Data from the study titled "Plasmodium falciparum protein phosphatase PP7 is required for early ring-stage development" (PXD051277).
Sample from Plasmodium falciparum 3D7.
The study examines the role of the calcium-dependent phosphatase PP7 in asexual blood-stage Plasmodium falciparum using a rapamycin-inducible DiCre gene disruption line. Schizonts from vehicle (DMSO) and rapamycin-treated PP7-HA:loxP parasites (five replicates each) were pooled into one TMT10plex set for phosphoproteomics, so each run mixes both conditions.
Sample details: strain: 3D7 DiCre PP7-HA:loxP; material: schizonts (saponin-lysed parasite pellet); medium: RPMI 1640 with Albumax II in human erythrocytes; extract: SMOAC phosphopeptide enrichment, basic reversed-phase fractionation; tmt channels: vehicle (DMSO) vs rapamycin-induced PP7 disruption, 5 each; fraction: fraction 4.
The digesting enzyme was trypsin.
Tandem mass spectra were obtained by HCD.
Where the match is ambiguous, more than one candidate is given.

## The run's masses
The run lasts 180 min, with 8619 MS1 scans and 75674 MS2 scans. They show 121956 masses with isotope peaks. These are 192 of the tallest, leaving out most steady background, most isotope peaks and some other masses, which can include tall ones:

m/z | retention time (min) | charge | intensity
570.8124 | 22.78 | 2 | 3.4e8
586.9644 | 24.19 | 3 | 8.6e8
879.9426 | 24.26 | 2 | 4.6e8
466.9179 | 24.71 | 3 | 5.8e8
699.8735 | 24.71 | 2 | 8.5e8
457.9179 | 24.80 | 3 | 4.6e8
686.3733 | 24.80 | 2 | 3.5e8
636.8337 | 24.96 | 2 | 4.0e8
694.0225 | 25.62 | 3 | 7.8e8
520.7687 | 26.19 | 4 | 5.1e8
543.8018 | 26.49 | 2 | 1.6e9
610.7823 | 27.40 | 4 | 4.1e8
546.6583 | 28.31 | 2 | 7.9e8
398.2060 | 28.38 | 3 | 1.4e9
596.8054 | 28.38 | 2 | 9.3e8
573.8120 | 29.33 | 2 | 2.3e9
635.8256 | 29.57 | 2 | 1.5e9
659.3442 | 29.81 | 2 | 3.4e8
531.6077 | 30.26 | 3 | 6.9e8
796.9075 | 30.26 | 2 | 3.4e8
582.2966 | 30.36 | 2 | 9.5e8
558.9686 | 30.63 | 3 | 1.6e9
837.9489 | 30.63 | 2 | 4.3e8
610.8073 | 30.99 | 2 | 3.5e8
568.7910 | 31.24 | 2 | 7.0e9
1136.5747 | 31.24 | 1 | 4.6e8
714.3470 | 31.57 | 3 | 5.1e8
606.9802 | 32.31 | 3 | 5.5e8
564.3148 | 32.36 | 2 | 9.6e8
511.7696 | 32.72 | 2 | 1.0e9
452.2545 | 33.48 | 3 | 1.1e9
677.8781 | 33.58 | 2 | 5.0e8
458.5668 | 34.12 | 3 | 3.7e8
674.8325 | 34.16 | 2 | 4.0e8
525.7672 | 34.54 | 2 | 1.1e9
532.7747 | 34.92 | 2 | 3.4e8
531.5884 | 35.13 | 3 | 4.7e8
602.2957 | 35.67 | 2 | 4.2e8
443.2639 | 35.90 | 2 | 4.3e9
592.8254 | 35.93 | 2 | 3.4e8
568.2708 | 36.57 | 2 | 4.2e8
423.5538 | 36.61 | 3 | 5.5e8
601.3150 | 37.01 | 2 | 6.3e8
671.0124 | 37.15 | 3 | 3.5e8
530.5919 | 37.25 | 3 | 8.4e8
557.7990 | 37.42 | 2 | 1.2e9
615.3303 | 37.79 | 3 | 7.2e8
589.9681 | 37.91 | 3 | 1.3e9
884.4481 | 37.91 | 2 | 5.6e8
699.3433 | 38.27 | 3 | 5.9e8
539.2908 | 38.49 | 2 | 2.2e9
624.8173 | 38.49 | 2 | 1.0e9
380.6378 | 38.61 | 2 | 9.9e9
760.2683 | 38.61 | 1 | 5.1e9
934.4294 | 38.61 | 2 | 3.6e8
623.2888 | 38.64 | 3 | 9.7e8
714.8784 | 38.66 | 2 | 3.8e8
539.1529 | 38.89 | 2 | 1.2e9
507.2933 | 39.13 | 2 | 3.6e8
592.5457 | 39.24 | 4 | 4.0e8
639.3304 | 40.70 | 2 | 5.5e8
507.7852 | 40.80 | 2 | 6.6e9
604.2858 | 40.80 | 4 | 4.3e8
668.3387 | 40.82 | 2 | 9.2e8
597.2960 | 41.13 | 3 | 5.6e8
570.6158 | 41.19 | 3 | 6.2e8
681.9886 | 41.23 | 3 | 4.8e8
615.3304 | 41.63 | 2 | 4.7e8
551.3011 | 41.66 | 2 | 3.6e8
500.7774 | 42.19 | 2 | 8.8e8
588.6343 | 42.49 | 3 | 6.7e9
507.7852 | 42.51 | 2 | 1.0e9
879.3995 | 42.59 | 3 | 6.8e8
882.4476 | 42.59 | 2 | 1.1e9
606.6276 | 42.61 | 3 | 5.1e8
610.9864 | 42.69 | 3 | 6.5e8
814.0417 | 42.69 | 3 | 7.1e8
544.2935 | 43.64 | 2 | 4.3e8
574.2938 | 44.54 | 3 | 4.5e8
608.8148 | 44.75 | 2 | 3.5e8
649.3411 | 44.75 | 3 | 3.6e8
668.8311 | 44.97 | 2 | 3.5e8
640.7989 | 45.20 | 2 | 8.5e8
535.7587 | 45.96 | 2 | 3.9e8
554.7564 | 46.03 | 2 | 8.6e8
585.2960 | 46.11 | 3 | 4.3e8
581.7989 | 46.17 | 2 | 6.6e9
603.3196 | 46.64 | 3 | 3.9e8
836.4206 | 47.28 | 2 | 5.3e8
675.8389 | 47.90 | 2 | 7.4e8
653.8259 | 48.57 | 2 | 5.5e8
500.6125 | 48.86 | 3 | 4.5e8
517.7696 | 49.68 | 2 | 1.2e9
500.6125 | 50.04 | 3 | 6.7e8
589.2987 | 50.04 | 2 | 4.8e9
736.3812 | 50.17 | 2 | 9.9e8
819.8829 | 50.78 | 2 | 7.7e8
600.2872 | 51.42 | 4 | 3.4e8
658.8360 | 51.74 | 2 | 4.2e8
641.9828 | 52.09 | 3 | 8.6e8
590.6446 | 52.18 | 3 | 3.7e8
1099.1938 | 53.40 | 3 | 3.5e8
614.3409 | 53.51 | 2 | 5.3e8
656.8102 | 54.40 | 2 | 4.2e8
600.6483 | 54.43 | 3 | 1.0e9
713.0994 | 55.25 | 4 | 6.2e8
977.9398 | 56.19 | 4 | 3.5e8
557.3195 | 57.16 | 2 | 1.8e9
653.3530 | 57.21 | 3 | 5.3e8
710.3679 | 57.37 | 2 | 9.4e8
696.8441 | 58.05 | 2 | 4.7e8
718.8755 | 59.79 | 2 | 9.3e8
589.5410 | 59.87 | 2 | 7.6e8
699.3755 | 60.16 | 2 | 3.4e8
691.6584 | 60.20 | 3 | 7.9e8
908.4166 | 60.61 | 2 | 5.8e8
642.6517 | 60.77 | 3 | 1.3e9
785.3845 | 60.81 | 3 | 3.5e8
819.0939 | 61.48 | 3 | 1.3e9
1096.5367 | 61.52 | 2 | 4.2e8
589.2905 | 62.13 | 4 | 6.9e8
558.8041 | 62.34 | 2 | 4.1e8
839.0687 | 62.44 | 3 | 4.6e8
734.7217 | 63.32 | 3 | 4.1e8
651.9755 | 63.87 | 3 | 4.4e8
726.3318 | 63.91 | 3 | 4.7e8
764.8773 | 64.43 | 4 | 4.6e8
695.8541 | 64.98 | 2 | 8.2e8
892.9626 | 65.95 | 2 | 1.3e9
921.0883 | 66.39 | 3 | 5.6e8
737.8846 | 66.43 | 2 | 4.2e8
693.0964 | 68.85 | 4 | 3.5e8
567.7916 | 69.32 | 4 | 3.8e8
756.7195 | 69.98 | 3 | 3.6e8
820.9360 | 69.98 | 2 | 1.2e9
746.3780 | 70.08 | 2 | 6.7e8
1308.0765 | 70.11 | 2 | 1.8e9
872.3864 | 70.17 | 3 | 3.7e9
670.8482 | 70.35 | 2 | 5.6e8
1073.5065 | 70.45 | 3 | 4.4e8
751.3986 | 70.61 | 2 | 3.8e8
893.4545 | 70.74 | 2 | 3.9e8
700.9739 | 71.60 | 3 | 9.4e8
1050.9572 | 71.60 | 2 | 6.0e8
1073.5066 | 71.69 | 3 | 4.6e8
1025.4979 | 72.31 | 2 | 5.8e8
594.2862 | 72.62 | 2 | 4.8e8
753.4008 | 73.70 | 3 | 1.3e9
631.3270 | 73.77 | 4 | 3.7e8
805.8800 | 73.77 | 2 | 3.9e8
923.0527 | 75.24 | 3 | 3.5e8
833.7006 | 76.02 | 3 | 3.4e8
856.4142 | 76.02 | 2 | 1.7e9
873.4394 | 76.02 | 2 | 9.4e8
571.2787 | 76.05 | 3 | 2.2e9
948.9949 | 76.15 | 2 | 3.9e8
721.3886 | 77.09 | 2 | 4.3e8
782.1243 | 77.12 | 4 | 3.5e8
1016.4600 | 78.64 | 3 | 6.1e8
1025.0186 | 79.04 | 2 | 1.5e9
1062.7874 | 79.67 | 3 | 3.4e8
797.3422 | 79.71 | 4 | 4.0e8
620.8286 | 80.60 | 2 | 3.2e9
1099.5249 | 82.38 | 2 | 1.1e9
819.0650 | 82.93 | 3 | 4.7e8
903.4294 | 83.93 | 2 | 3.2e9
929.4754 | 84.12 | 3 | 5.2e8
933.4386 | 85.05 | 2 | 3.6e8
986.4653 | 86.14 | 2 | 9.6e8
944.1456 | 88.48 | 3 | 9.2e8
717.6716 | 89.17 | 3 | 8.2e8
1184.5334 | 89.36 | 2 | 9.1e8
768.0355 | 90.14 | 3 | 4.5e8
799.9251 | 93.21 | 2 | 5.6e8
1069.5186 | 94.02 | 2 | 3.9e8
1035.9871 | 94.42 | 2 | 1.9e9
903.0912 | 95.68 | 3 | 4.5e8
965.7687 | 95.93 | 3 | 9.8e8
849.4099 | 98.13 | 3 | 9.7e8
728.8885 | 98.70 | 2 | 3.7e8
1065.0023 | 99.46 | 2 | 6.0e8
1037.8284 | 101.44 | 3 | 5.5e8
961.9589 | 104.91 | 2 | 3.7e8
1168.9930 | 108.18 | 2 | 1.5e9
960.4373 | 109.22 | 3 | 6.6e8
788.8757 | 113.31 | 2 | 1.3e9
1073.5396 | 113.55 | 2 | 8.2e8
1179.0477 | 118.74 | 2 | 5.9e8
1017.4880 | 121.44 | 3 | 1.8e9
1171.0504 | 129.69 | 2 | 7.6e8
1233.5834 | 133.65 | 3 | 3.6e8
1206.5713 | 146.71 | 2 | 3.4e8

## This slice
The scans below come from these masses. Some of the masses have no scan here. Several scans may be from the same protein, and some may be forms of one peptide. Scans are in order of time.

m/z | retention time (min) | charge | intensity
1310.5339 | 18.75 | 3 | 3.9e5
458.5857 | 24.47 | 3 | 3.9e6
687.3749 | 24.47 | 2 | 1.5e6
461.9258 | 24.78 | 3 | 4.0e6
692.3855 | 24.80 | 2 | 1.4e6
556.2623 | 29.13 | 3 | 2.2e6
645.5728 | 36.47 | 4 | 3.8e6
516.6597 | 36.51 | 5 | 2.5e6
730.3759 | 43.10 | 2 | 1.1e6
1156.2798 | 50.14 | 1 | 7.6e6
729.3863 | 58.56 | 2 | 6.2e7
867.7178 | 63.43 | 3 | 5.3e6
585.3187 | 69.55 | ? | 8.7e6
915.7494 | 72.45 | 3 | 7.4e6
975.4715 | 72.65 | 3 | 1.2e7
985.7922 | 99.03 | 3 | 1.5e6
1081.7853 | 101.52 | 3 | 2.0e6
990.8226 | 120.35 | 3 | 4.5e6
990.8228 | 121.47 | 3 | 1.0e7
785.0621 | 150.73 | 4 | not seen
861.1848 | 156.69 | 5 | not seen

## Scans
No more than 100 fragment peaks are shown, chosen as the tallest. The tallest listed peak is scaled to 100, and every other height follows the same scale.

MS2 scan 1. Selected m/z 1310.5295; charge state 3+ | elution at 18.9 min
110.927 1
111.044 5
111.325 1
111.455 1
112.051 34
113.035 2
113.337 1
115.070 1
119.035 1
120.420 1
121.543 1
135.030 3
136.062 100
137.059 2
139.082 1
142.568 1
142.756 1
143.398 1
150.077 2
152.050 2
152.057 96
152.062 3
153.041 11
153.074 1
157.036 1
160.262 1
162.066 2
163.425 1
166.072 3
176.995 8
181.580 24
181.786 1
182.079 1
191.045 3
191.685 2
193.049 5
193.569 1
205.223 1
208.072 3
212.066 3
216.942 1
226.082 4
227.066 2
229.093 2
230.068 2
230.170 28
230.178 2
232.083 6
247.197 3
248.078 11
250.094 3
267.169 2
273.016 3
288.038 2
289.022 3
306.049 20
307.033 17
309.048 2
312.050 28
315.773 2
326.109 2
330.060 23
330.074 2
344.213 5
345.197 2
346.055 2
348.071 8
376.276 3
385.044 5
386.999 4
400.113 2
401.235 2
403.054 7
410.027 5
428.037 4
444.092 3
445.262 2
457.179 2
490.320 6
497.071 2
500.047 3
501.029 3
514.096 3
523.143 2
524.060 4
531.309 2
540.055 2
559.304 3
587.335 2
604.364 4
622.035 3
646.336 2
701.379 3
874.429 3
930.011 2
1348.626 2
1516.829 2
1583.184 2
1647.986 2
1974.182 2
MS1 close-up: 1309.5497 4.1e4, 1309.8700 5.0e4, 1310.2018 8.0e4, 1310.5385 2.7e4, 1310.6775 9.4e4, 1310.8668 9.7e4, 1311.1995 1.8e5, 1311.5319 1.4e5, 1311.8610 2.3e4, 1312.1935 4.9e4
Peak labels: nothing assigned
Putative peptide: not identified

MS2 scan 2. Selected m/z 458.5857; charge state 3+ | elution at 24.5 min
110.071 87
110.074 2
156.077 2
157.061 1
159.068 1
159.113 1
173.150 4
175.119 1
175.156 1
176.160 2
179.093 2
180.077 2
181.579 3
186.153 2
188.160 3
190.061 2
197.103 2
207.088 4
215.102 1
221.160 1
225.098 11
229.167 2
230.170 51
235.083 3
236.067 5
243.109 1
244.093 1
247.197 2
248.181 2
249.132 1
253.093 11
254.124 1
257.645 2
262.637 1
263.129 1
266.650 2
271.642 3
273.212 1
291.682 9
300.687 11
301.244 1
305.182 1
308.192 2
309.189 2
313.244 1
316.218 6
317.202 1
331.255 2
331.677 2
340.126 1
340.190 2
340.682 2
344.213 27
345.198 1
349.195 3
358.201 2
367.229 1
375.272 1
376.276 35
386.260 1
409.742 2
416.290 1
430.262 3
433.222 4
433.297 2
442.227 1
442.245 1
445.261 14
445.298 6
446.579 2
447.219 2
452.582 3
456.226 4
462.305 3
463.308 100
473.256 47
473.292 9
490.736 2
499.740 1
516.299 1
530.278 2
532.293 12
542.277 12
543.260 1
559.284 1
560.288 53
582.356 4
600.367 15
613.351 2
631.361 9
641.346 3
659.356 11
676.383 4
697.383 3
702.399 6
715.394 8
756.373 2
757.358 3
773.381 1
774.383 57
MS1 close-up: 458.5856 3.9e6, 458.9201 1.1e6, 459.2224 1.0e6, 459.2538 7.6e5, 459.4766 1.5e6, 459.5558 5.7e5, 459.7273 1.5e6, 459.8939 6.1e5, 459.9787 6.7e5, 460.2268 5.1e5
Peak labels: 110.071 -> immonium H, 197.103 -> int. HS-CO, 207.088 -> int. HS-H2O, 215.102 -> int. VD, 225.098 -> int. HS, 230.170 -> whole tag, 253.093 -> int. DH, 291.682 -> y(3)-H2O++, 300.687 -> y(3)++, 316.218 -> a(1)+, 340.126 -> int. DHS, 344.213 -> b(1)+, 349.195 -> y(4)-H2O++, 358.201 -> y(4)++, 376.276 -> y(1)+, 442.245 -> y(6)-H2O++, 445.261 -> a(2)+, 445.298 -> y(2)-H2O+, 447.219 -> b(6)-H2O++, 452.582 -> p-H2O+++, 456.226 -> b(6)++, 463.308 -> y(2)+, 473.256 -> b(2)+, 490.736 -> b(7)-H2O++, 499.740 -> b(7)++, 532.293 -> a(3)+, 542.277 -> b(3)-H2O+, 543.260 -> b(3)-NH3+, 560.288 -> b(3)+, 582.356 -> y(3)-H2O+, 600.367 -> y(3)+, 631.361 -> a(4)+, 641.346 -> b(4)-H2O+, 659.356 -> b(4)+, 697.383 -> y(4)-H2O+, 715.394 -> y(4)+, 756.373 -> b(5)-H2O+, 757.358 -> b(5)-NH3+, 774.383 -> b(5)+
Putative peptide: (tmt)-NESVDHSK(tmt) (secure)
From: Uncharacterized protein (PF3D7_0717200, C0H4N2)

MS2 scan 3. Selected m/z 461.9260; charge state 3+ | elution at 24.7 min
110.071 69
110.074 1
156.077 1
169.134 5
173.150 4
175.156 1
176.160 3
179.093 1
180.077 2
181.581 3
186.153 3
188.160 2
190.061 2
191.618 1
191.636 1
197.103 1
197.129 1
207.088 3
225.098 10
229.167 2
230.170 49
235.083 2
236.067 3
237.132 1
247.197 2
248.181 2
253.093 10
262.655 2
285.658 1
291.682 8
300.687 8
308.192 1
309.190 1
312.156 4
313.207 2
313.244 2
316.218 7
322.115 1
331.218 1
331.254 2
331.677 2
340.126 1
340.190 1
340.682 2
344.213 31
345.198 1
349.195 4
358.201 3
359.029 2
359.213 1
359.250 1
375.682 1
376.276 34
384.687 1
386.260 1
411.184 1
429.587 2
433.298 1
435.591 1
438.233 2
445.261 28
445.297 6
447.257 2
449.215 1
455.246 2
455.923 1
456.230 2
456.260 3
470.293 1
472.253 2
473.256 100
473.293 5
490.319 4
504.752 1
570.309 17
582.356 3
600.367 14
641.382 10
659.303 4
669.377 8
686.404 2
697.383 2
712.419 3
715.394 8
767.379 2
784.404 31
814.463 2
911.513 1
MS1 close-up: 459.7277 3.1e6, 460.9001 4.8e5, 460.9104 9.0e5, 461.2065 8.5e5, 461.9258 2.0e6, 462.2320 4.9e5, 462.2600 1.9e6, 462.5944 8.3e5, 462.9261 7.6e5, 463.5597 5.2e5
Peak labels: 110.071 -> immonium H, 169.134 -> int. PV-CO, 197.103 -> int. HS-CO, 197.129 -> int. PV, 207.088 -> int. HS-H2O, 225.098 -> int. HS, 230.170 -> whole tag, 253.093 -> int. DH, 291.682 -> y(3)-H2O++, 300.687 -> y(3)++, 312.156 -> int. PVD, 316.218 -> a(1)+, 322.115 -> int. DHS-H2O, 340.126 -> int. DHS, 344.213 -> b(1)+, 349.195 -> y(4)-H2O++, 358.201 -> y(4)++, 359.250 -> y(1)-NH3+, 376.276 -> y(1)+, 445.261 -> a(2)+, 445.297 -> y(2)-H2O+, 447.257 -> y(6)-H2O++, 449.215 -> int. PVDH, 455.246 -> b(2)-H2O+, 455.923 -> p-H2O+++, 456.230 -> b(2)-NH3+, 456.260 -> y(6)++, 473.256 -> b(2)+, 504.752 -> b(7)++, 570.309 -> b(3)+, 582.356 -> y(3)-H2O+, 600.367 -> y(3)+, 641.382 -> a(4)+, 669.377 -> b(4)+, 697.383 -> y(4)-H2O+, 715.394 -> y(4)+, 767.379 -> b(5)-NH3+, 784.404 -> b(5)+, 814.463 -> y(5)+, 911.513 -> y(6)+
Putative peptide: (tmt)-NEPVDHSK(tmt) (secure)
From: Uncharacterized protein (PF3D7_0717200, C0H4N2)

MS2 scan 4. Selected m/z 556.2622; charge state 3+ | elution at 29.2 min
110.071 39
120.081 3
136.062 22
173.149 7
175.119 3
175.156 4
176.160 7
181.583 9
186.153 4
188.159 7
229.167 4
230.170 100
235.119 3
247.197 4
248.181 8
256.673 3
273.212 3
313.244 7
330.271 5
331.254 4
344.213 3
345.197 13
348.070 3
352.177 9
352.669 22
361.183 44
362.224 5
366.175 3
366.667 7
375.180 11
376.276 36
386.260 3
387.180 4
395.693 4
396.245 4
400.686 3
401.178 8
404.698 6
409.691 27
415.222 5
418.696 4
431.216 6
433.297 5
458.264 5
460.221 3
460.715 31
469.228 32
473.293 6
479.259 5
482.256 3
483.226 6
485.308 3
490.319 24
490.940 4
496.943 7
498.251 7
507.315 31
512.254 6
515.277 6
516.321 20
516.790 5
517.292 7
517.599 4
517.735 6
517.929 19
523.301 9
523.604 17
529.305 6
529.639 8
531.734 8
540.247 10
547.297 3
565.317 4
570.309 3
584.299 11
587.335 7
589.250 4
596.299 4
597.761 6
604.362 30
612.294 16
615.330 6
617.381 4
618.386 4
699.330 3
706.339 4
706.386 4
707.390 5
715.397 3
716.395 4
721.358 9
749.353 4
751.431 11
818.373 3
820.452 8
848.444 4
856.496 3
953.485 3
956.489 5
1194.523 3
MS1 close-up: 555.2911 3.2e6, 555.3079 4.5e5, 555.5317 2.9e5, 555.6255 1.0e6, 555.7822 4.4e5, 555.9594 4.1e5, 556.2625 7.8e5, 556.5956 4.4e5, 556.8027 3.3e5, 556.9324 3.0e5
Peak labels: nothing assigned
Putative peptide: unknown

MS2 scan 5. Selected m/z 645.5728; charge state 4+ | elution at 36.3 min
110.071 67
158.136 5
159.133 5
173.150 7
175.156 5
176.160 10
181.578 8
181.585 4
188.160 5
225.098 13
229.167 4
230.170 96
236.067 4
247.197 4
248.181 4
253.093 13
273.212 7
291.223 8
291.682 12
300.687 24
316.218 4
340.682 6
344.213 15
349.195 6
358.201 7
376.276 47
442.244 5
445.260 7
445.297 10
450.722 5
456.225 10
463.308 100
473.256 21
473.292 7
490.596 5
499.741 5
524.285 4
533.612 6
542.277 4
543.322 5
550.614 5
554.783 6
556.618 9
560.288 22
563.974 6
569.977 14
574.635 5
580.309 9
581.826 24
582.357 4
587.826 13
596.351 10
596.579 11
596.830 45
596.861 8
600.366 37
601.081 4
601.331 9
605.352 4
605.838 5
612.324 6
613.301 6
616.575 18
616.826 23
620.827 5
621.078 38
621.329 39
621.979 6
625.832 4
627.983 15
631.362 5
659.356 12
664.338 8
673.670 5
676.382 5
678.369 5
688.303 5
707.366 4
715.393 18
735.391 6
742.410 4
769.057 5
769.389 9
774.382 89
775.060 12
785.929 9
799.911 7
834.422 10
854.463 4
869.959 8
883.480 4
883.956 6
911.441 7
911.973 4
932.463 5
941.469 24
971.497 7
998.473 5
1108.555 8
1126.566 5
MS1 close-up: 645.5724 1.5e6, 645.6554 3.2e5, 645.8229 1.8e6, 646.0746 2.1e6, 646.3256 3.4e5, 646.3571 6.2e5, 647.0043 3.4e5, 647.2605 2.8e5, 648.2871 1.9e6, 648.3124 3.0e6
Against scan 2, this peptide measures about 1205.53 Da heavier. The peaks in common include scan 2's b(6)++, b(7)++, y(1)+, y(2)+, y(3)+, y(3)++, y(4)+ and y(4)++.
Peak labels: 110.071 -> immonium H, 225.098 -> int. HS, 230.170 -> whole tag, 253.093 -> int. DH, 291.682 -> y(3)-H2O++, 300.687 -> y(3)++, 316.218 -> a(1)+, 344.213 -> b(1)+, 349.195 -> y(4)-H2O++, 358.201 -> y(4)++, 376.276 -> y(1)+, 442.244 -> y(6)-H3PO4++, 445.260 -> a(2)+, 445.297 -> y(2)-H2O+, 456.225 -> b(6)++, 463.308 -> y(2)+, 473.256 -> b(2)+, 490.596 -> b(9)+++, 499.741 -> b(7)++, 533.612 -> b(10)+++, 542.277 -> b(3)-H2O+, 560.288 -> b(3)+, 582.357 -> y(3)-H2O+, 600.366 -> y(3)+, 621.078 -> p-H3PO4++++, 621.329 -> p-H3PO4++++ isotope, 631.362 -> a(4)+, 659.356 -> b(4)+, 678.369 -> b(8)++, 715.393 -> y(4)+, 735.391 -> b(9)++, 742.410 -> y(9)-H3PO4++, 774.382 -> b(5)+, 785.929 -> y(10)-H3PO4++, 799.911 -> b(10)++, 834.422 -> b(11)-H3PO4++, 854.463 -> y(11)-H3PO4++, 883.480 -> y(6)-H3PO4+, 883.956 -> b(12)-H3PO4++, 911.441 -> b(6)+, 911.973 -> y(12)-H3PO4++, 941.469 -> b(13)-H3PO4++, 998.473 -> b(7)+, 1126.566 -> y(8)-H3PO4+
Putative peptide: (tmt)-NESVDHSK(tmt)NES(ph)VDHSK(tmt) (secure)
From: Uncharacterized protein (PF3D7_0717200, C0H4N2)

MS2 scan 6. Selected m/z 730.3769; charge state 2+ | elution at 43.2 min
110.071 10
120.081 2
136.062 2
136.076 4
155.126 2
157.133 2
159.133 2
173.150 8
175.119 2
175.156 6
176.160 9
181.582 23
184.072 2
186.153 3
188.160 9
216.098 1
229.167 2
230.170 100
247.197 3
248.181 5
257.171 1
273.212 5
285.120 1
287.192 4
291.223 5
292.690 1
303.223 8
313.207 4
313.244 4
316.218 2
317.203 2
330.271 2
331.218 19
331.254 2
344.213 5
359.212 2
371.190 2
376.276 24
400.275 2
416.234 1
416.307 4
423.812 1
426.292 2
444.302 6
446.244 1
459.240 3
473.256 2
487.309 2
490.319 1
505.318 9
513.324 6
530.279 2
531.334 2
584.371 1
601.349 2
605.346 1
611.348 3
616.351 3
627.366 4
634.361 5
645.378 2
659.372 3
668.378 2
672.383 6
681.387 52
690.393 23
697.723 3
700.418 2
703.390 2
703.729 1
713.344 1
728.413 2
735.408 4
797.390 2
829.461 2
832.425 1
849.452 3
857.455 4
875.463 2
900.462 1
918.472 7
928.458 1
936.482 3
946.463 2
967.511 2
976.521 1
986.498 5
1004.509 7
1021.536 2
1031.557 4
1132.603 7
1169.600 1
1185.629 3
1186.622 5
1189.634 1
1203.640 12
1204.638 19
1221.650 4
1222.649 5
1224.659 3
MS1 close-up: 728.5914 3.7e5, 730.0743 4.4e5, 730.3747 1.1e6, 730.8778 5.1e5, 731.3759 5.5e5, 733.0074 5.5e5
Peak labels: 230.170 -> whole tag, 303.223 -> a(1)+, 331.218 -> b(1)+, 376.276 -> y(1)+, 416.307 -> a(2)+, 426.292 -> b(2)-H2O+, 444.302 -> b(2)+, 487.309 -> y(2)-H2O+, 505.318 -> y(2)+, 513.324 -> b(3)-H3PO4+, 616.351 -> y(3)-H2O+, 627.366 -> b(4)-H3PO4+, 634.361 -> y(3)+, 681.387 -> p-H3PO4++, 728.413 -> b(5)-H3PO4+, 735.408 -> y(4)+, 832.425 -> y(5)-NH3+, 849.452 -> y(5)+, 857.455 -> b(6)-H3PO4+, 918.472 -> y(6)-H3PO4+, 986.498 -> b(7)-H3PO4+, 1031.557 -> y(7)-H3PO4+
Putative peptide: (tmt)-TIS(ph)NTEEK(tmt) (probable)
From: Uncharacterized protein (PF3D7_1349500, A0A5K1K9F8)

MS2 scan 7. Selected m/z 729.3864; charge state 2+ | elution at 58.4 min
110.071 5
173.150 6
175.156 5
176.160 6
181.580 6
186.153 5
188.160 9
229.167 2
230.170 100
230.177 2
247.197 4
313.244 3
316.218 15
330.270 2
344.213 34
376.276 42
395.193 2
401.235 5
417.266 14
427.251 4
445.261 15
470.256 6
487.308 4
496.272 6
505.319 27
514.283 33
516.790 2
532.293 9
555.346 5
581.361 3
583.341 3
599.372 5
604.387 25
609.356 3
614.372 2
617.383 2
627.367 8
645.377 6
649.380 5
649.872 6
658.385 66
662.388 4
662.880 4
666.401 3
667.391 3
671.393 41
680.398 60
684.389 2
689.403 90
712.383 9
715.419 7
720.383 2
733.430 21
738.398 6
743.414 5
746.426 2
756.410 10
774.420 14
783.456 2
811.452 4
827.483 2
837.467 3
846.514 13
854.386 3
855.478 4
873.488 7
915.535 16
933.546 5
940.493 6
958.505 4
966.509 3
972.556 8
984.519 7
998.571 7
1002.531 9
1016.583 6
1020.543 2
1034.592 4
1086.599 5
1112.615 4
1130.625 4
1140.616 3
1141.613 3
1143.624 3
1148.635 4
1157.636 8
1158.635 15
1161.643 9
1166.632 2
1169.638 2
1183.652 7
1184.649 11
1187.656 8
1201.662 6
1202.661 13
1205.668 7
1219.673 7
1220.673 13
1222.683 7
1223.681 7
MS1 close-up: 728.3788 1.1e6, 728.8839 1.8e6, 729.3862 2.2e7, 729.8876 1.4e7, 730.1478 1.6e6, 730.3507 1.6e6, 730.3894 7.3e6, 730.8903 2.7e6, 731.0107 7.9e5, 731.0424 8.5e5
Peak labels: 230.170 -> whole tag, 316.218 -> a(1)+, 344.213 -> b(1)+, 376.276 -> y(1)+, 417.266 -> a(2)+, 427.251 -> b(2)-H2O+, 445.261 -> b(2)+, 487.308 -> y(2)-H2O+, 505.319 -> y(2)+, 514.283 -> b(3)-H3PO4+, 604.387 -> y(3)+, 627.367 -> b(4)-H3PO4+, 680.398 -> p-H3PO4++, 715.419 -> y(4)-H2O+, 720.383 -> p-H2O++, 733.430 -> y(4)+, 756.410 -> b(5)-H3PO4+, 846.514 -> y(5)+, 854.386 -> b(5)+, 855.478 -> b(6)-H3PO4+, 915.535 -> y(6)-H3PO4+, 984.519 -> b(7)-H3PO4+, 1016.583 -> y(7)-H3PO4+
Putative peptide: (tmt)-NTS(ph)IEVEK(tmt) (probable)
From: Uncharacterized protein (PF3D7_1349500, A0A5K1K9F8)

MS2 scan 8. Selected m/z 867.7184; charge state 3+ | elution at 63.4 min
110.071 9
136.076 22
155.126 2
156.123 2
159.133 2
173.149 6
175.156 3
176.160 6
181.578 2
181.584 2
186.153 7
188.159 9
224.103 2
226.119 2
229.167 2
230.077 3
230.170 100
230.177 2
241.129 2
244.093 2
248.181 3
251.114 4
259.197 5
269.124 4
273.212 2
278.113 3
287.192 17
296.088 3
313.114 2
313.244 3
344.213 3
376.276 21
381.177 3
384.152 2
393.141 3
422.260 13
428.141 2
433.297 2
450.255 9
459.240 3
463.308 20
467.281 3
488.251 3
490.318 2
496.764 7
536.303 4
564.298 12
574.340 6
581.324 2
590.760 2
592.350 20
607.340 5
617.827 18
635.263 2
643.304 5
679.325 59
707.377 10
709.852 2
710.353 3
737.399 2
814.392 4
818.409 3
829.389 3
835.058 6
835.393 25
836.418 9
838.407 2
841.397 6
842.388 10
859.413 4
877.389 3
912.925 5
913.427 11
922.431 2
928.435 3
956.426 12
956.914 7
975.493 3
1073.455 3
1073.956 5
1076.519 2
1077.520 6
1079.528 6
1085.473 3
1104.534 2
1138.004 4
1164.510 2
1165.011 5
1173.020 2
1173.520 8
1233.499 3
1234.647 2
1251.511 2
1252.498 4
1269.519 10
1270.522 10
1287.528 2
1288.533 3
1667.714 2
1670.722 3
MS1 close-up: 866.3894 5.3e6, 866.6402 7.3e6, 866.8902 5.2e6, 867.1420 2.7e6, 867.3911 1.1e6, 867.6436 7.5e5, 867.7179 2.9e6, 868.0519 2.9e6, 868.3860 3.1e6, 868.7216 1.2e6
Peak labels: 136.076 -> immonium Y, 230.077 -> int. ND, 230.170 -> whole tag, 244.093 -> int. NE, 259.197 -> a(1)+, 278.113 -> int. YN, 287.192 -> b(1)+, 376.276 -> y(1)+, 393.141 -> int. YND, 422.260 -> a(2)+, 450.255 -> b(2)+, 463.308 -> y(2)+, 488.251 -> y(6)-NH3++, 496.764 -> y(6)++, 536.303 -> a(3)+, 564.298 -> b(3)+, 574.340 -> y(3)-H2O+, 592.350 -> y(3)+, 617.827 -> y(8)++, 679.325 -> b(4)+, 707.377 -> y(4)+, 709.852 -> y(10)-H3PO4++, 710.353 -> y(10)-H3PO4++ isotope, 814.392 -> a(5)+, 818.409 -> y(5)-H2O+, 835.058 -> p-H3PO4+++, 836.418 -> y(5)+, 842.388 -> b(5)+, 912.925 -> y(13)-H3PO4++, 913.427 -> y(13)-H3PO4++ isotope, 928.435 -> a(6)+, 956.426 -> b(6)+, 975.493 -> y(6)-NH3+, 1085.473 -> b(7)+, 1104.534 -> y(7)-NH3+, 1234.647 -> y(8)+, 1269.519 -> b(9)-H3PO4+, 1270.522 -> b(9)-H3PO4+ isotope
Putative peptide: (tmt)-GYNDYNES(ph)DIEREDESK(tmt) (secure)
From: Pre-mRNA-processing factor 17 (PF3D7_1220100, Q8I5L1)

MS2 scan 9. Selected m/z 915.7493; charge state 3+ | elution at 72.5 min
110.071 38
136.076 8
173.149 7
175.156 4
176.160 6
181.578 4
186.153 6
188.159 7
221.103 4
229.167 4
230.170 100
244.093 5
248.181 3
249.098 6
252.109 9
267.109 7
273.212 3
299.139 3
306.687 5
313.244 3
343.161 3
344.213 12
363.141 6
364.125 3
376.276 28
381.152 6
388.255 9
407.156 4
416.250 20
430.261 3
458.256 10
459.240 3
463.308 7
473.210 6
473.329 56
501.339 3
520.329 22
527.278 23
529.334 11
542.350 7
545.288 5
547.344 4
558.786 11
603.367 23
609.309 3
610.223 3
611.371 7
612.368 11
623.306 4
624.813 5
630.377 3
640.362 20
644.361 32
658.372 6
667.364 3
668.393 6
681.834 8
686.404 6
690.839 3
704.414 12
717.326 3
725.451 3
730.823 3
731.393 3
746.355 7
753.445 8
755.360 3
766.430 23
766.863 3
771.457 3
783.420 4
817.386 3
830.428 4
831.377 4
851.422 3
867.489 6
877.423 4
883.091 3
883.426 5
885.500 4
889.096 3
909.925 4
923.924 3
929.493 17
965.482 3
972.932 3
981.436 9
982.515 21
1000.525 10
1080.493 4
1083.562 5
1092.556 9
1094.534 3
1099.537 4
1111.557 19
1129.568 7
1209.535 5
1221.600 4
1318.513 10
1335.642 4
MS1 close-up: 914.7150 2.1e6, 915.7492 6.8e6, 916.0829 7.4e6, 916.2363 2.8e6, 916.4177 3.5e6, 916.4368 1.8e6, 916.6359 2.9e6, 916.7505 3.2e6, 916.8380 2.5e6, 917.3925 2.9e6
Peak labels: 110.071 -> immonium H, 136.076 -> immonium Y, 230.170 -> whole tag, 343.161 -> int. LND, 344.213 -> b(1)+, 363.141 -> int. EHN-H2O, 376.276 -> y(1)+, 381.152 -> int. EHN, 407.156 -> int. NEY, 430.261 -> a(2)+, 458.256 -> b(2)+, 463.308 -> y(2)+, 520.329 -> y(3)+, 527.278 -> b(3)-H3PO4+, 603.367 -> y(4)-CH4SO+, 624.813 -> b(9)-H3PO4++, 640.362 -> b(4)-H3PO4+, 667.364 -> y(4)+, 681.834 -> b(10)-H3PO4++, 730.823 -> b(10)++, 746.355 -> b(11)-H3PO4++, 753.445 -> b(5)-H3PO4+, 766.430 -> y(5)-CH4SO+, 830.428 -> y(5)+, 851.422 -> b(5)+, 867.489 -> b(6)-H3PO4+, 883.091 -> p-H3PO4+++, 883.426 -> p-H3PO4+++ isotope, 929.493 -> y(6)-CH4SO+, 982.515 -> b(7)-H3PO4+, 1080.493 -> b(7)+, 1092.556 -> y(7)-CH4SO+, 1111.557 -> b(8)-H3PO4+, 1209.535 -> b(8)+, 1221.600 -> y(8)-CH4SO+, 1335.642 -> y(9)-CH4SO+
Putative peptide: (tmt)-NNS(ph)ILNDEHNEYYYM(ox)GSK(tmt) (secure)
From: Uncharacterized protein (PF3D7_1349500, A0A5K1K9F8)

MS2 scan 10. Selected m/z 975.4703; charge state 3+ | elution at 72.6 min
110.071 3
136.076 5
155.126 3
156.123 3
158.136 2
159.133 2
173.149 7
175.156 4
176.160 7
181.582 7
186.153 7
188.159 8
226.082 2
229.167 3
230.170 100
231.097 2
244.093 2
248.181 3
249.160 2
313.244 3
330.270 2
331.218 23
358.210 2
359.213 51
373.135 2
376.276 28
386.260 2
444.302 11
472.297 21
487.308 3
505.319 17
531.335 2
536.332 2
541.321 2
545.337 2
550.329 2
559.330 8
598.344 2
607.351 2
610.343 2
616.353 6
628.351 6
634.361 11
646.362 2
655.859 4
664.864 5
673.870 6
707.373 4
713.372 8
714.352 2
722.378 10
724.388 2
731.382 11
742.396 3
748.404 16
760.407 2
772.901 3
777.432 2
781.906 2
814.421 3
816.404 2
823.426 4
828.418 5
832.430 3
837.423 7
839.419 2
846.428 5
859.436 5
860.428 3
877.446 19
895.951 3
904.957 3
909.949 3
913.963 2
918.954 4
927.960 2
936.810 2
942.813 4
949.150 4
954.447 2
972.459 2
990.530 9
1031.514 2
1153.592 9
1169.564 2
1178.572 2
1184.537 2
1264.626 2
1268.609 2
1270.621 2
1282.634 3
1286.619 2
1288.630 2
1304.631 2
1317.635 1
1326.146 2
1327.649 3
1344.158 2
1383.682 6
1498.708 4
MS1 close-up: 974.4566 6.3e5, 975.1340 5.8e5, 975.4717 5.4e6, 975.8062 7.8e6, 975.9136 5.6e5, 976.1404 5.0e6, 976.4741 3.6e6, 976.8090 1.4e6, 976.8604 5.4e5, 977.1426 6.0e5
Peak labels: 136.076 -> immonium Y, 226.082 -> int. EN-H2O, 230.170 -> whole tag, 231.097 -> int. TE, 244.093 -> int. EN, 331.218 -> a(1)+, 359.213 -> b(1)+, 373.135 -> int. ENE, 376.276 -> y(1)+, 444.302 -> a(2)+, 472.297 -> b(2)+, 487.308 -> y(2)-H2O+, 505.319 -> y(2)+, 531.335 -> a(3)+, 541.321 -> b(3)-H2O+, 550.329 -> b(6)-H3PO4++, 559.330 -> b(3)+, 607.351 -> b(7)-H3PO4++, 616.353 -> y(3)-H2O+, 628.351 -> b(4)-H3PO4+, 634.361 -> y(3)+, 664.864 -> b(8)-H3PO4++, 722.378 -> b(9)-H3PO4++, 731.382 -> y(4)-NH3+, 742.396 -> b(5)-H3PO4+, 748.404 -> y(4)+, 772.901 -> b(10)-H3PO4++, 837.423 -> b(11)-H3PO4++, 859.436 -> y(5)-H2O+, 860.428 -> y(5)-NH3+, 877.446 -> y(5)+, 918.954 -> b(12)-H3PO4++, 942.813 -> p-H3PO4+++, 990.530 -> y(6)+, 1153.592 -> y(7)+, 1264.626 -> y(8)-H2O+, 1282.634 -> y(8)+, 1383.682 -> y(9)+, 1498.708 -> y(10)+
Putative peptide: (tmt)-EISS(ph)NK(tmt)NDDTEYIENEEK(tmt) (probable)
From: Pre-mRNA-processing factor 17 (PF3D7_1220100, Q8I5L1)

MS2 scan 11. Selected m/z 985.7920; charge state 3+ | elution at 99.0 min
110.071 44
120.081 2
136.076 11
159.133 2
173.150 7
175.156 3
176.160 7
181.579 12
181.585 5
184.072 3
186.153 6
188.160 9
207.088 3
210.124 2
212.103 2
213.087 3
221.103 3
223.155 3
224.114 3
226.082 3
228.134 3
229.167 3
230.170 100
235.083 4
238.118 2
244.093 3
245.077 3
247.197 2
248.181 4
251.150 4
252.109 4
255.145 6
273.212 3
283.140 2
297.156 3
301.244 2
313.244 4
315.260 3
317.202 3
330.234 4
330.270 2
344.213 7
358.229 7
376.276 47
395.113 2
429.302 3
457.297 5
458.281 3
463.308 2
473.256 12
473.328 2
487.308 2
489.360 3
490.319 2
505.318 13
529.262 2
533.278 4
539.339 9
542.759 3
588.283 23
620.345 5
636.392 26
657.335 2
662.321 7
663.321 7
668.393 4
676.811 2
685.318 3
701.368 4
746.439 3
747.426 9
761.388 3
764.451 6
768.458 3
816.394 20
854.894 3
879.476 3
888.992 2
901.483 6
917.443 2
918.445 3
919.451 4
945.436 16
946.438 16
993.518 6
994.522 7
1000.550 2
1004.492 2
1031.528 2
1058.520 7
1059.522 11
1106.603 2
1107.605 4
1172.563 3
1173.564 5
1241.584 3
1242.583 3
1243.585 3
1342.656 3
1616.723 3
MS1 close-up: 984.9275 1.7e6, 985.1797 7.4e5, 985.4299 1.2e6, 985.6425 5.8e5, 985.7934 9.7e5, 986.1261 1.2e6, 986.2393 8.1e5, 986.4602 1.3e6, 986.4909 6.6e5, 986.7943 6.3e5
Peak labels: 110.071 -> immonium H, 136.076 -> immonium Y, 230.170 -> whole tag, 330.234 -> a(1)+, 358.229 -> b(1)+, 376.276 -> y(1)+, 473.256 -> b(2)+, 539.339 -> y(2)+, 588.283 -> b(3)+, 636.392 -> y(3)+, 701.368 -> b(4)+, 746.439 -> y(4)-H2O+, 747.426 -> y(4)-NH3+, 764.451 -> y(4)+, 816.394 -> b(5)+, 879.476 -> y(5)+, 917.443 -> a(6)+, 945.436 -> b(6)+, 946.438 -> b(6)+ isotope, 993.518 -> y(6)+, 994.522 -> y(6)+ isotope, 1058.520 -> b(7)+, 1106.603 -> y(7)+, 1172.563 -> b(8)+, 1241.584 -> b(9)-H3PO4+, 1242.583 -> b(9)-H3PO4+ isotope, 1243.585 -> b(9)-H3PO4+ 2nd isotope
Putative peptide: (tmt)-QDDIDEINS(ph)VC(cam)NHLNDQPYK(tmt) (secure)
From: Uncharacterized protein (PF3D7_1349500, A0A5K1K9F8)

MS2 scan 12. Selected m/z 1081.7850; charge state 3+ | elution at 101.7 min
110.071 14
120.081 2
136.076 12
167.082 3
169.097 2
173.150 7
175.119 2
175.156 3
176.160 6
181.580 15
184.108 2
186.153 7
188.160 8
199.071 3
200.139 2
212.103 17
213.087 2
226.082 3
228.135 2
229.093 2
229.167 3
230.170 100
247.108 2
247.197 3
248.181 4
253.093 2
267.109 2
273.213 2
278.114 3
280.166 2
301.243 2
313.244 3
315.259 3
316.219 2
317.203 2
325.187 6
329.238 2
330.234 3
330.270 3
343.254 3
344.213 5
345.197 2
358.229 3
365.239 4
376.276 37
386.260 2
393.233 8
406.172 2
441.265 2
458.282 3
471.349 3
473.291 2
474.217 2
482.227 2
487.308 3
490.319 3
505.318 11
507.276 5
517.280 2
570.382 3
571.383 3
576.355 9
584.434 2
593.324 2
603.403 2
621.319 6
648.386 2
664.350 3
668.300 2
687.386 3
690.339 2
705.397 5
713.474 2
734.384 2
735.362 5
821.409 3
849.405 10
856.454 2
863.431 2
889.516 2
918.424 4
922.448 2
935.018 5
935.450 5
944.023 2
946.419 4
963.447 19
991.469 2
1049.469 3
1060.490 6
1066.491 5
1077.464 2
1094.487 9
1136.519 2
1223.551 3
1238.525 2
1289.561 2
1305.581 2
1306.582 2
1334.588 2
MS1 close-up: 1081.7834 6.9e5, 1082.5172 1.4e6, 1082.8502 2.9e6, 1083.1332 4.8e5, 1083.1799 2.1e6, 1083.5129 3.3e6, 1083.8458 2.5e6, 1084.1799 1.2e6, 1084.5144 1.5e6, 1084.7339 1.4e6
Peak labels: 136.076 -> immonium Y, 230.170 -> whole tag, 280.166 -> y(3)-NH3++, 325.187 -> int. PNI, 365.239 -> a(1)+, 376.276 -> y(1)+, 393.233 -> b(1)+, 406.172 -> int. YNQ, 487.308 -> y(2)-H2O+, 505.318 -> y(2)+, 507.276 -> b(2)+, 576.355 -> y(3)+, 593.324 -> a(3)+, 621.319 -> b(3)+, 687.386 -> y(4)-H2O+, 705.397 -> y(4)+, 735.362 -> b(4)+, 821.409 -> a(5)+, 849.405 -> b(5)+, 922.448 -> y(6)+, 935.450 -> a(6)+, 946.419 -> b(6)-NH3+, 963.447 -> b(6)+, 991.469 -> y(7)-H2O+, 1066.491 -> a(7)+, 1077.464 -> b(7)-NH3+, 1094.487 -> b(7)+, 1305.581 -> b(9)+, 1306.582 -> b(9)+ isotope
Putative peptide: (tmt)-YNNNNNMPNIYNQY(ph)S(ph)SGC(cam)EAEK(tmt) isolated at M+1 (outside chance) or (tmt)-YNNNNNMPNIYNQYS(ph)S(ph)GC(cam)EAEK(tmt) isolated at M+1 (outside chance) or (tmt)-YNNNNNMPNIY(ph)NQYS(ph)SGC(cam)EAEK(tmt) isolated at M+1 (outside chance) or (tmt)-YNNNNNMPNIYNQY(ph)SS(ph)GC(cam)EAEK(tmt) isolated at M+1 (outside chance)
From: Uncharacterized protein (PF3D7_1349500, A0A5K1K9F8), if the peptide is right

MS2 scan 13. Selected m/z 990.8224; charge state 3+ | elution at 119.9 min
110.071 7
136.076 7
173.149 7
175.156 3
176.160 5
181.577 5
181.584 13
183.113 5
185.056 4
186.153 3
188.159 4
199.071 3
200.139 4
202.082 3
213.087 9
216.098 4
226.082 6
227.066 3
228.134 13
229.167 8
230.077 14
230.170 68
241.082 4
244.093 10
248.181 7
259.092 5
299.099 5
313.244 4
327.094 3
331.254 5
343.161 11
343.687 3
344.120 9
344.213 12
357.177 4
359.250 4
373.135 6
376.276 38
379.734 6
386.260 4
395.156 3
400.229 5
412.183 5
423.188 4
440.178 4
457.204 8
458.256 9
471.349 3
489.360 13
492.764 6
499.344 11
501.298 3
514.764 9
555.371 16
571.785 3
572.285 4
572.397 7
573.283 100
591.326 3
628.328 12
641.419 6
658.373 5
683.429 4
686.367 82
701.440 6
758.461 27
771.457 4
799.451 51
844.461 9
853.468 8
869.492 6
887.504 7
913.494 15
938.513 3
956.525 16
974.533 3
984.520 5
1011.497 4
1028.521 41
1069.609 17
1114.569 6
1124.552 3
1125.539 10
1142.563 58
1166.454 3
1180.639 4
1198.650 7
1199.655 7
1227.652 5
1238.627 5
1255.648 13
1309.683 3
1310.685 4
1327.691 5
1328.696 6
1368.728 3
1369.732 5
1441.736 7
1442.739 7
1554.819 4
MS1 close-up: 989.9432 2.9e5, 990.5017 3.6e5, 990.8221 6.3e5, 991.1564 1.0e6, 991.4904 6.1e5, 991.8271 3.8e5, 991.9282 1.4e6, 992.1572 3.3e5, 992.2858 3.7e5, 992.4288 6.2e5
Peak labels: 110.071 -> immonium H, 136.076 -> immonium Y, 230.170 -> whole tag, 343.161 -> int. NDL, 344.213 -> b(1)+, 359.250 -> y(1)-NH3+, 376.276 -> y(1)+, 458.256 -> b(2)+, 573.283 -> b(3)+, 658.373 -> a(4)+, 686.367 -> b(4)+, 771.457 -> a(5)+, 799.451 -> b(5)+, 1227.652 -> b(9)-H3PO4+
Putative peptide: (tmt)-NNDLIT(ph)MLTIPNHYM(ox)NYGYK(tmt) isolated at M+1 (outside chance) or (tmt)-NNDLITMLTIPNHY(ph)M(ox)NYGYK(tmt) isolated at M+1 (outside chance) or (tmt)-NNDLITMLTIPNHYM(ox)NY(ph)GYK(tmt) isolated at M+1 (outside chance)
From: Uncharacterized protein (PF3D7_1349500, A0A5K1K9F8), if the peptide is right

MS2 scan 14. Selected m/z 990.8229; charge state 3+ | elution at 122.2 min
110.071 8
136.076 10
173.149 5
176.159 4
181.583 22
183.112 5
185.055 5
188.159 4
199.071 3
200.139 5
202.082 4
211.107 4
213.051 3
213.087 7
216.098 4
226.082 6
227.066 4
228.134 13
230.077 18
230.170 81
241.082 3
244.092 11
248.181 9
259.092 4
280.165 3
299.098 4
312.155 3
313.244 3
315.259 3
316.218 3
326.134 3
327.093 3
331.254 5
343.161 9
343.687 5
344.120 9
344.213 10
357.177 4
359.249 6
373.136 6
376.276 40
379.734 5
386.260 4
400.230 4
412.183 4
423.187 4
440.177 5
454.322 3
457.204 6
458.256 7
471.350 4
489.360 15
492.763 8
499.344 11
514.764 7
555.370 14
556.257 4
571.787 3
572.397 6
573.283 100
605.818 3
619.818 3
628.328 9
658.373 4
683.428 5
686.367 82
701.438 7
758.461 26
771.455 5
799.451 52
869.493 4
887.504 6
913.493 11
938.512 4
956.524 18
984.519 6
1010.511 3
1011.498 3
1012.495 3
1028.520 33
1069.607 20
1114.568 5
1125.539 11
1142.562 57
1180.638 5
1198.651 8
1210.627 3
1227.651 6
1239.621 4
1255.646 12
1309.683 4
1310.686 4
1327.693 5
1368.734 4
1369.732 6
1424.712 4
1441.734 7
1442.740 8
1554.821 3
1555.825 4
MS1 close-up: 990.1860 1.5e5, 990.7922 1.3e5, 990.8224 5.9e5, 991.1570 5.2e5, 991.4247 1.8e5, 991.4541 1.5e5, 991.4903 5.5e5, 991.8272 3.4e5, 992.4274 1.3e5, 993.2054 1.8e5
Peak labels: 110.071 -> immonium H, 136.076 -> immonium Y, 230.170 -> whole tag, 316.218 -> a(1)+, 343.161 -> int. NDL, 344.213 -> b(1)+, 359.249 -> y(1)-NH3+, 376.276 -> y(1)+, 458.256 -> b(2)+, 556.257 -> b(3)-NH3+, 573.283 -> b(3)+, 658.373 -> a(4)+, 686.367 -> b(4)+, 771.455 -> a(5)+, 799.451 -> b(5)+, 1227.651 -> b(9)-H2O+
Putative peptide: (tmt)-NNDLITMLTIPNHY(ph)M(ox)NYGYK(tmt) isolated at M+1 (outside chance) or (tmt)-NNDLITMLTIPNHYM(ox)NY(ph)GYK(tmt) isolated at M+1 (outside chance) or (tmt)-NNDLITMLTIPNHYM(ox)NYGY(ph)K(tmt) isolated at M+1 (outside chance) or (tmt)-NNDLIT(ph)MLTIPNHYM(ox)NYGYK(tmt) isolated at M+1 (outside chance)
From: Uncharacterized protein (PF3D7_1349500, A0A5K1K9F8), if the peptide is right

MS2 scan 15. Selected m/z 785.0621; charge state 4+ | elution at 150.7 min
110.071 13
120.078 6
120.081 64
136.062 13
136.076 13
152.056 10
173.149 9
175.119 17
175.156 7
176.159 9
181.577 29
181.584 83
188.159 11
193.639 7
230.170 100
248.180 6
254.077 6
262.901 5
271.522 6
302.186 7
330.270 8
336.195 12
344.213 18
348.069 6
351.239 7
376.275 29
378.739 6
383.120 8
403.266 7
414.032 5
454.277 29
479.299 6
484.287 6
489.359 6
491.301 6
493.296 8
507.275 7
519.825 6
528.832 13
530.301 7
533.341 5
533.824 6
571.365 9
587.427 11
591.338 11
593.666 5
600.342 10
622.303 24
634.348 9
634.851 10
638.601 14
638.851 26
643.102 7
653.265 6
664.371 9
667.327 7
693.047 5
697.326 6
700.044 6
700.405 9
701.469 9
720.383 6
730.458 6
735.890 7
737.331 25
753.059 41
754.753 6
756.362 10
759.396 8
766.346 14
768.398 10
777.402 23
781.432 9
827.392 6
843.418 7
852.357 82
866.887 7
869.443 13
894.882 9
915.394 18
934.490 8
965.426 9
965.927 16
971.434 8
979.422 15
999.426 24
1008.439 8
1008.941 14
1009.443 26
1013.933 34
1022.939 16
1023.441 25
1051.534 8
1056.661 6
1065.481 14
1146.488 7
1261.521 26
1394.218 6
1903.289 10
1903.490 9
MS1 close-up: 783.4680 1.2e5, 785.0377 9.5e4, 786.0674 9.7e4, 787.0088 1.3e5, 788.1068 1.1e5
Peak labels: nothing assigned
Putative peptide: no reliable match

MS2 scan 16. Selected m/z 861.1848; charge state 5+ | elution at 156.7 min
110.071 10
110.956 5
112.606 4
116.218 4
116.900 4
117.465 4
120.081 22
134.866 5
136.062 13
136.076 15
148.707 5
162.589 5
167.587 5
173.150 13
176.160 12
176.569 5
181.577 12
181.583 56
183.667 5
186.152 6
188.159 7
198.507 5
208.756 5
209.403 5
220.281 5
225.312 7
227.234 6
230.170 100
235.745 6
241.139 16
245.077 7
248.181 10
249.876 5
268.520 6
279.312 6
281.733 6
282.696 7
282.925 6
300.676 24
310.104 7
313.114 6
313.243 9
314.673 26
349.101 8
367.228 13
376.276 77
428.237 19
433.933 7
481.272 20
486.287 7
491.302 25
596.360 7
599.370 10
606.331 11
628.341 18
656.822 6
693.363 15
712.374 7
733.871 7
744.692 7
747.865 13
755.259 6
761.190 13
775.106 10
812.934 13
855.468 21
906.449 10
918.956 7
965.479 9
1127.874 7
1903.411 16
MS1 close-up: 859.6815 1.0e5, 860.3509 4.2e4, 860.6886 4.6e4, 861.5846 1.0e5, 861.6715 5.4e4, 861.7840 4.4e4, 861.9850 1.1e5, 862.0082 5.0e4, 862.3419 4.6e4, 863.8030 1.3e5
Peak labels: nothing assigned
Putative peptide: unassigned

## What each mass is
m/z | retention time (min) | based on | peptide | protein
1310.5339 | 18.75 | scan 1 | unlabelled | -
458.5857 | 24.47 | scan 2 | (tmt)-NESVDHSK(tmt) | Uncharacterized protein (C0H4N2)
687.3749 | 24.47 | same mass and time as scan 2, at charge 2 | (tmt)-NESVDHSK(tmt) | Uncharacterized protein (C0H4N2)
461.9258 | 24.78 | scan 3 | (tmt)-NEPVDHSK(tmt) | Uncharacterized protein (C0H4N2)
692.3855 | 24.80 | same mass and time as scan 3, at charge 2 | (tmt)-NEPVDHSK(tmt) | Uncharacterized protein (C0H4N2)
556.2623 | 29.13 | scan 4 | unlabelled | -
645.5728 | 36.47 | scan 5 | (tmt)-NESVDHSK(tmt)NES(ph)VDHSK(tmt) | Uncharacterized protein (C0H4N2)
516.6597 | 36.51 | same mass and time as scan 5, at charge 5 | (tmt)-NESVDHSK(tmt)NES(ph)VDHSK(tmt) | Uncharacterized protein (C0H4N2)
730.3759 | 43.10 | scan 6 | (tmt)-TIS(ph)NTEEK(tmt) | Uncharacterized protein (A0A5K1K9F8)
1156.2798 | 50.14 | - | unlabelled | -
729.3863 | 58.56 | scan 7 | (tmt)-NTS(ph)IEVEK(tmt) | Uncharacterized protein (A0A5K1K9F8)
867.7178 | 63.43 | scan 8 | (tmt)-GYNDYNES(ph)DIEREDESK(tmt) | Pre-mRNA-processing factor 17 (Q8I5L1)
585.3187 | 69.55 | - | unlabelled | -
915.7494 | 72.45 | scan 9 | (tmt)-NNS(ph)ILNDEHNEYYYM(ox)GSK(tmt) | Uncharacterized protein (A0A5K1K9F8)
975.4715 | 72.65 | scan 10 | (tmt)-EISS(ph)NK(tmt)NDDTEYIENEEK(tmt) | Pre-mRNA-processing factor 17 (Q8I5L1)
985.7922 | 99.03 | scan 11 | (tmt)-QDDIDEINS(ph)VC(cam)NHLNDQPYK(tmt) | Uncharacterized protein (A0A5K1K9F8)
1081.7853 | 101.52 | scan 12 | (tmt)-YNNNNNMPNIYNQY(ph)S(ph)SGC(cam)EAEK(tmt) isolated at M+1 (only a guess) | Uncharacterized protein (A0A5K1K9F8), if the peptide is right
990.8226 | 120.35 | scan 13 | (tmt)-NNDLIT(ph)MLTIPNHYM(ox)NYGYK(tmt) isolated at M+1 (only a guess) | Uncharacterized protein (A0A5K1K9F8), if the peptide is right
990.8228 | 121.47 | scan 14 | (tmt)-NNDLITMLTIPNHY(ph)M(ox)NYGYK(tmt) isolated at M+1 (only a guess) | Uncharacterized protein (A0A5K1K9F8), if the peptide is right
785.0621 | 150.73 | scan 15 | unlabelled | -
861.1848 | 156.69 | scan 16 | unlabelled | -

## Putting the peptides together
- Scans 2, 3 and 5: 3 peptides of Uncharacterized protein (PF3D7_0717200, C0H4N2). These scans cover residues 146-169 of its 431 residues.
- Scans 6, 7, 9 and 11: 4 peptides of Uncharacterized protein (PF3D7_1349500, A0A5K1K9F8). These scans cover residues 575-582, 615-634, 1423-1430 and 2689-2706 of its 3381 residues. Scans 12, 13 and 14 may belong here too.
- Scans 8 and 10: 2 peptides of Pre-mRNA-processing factor 17 (PF3D7_1220100, Q8I5L1). These scans cover residues 6-40 of its 618 residues.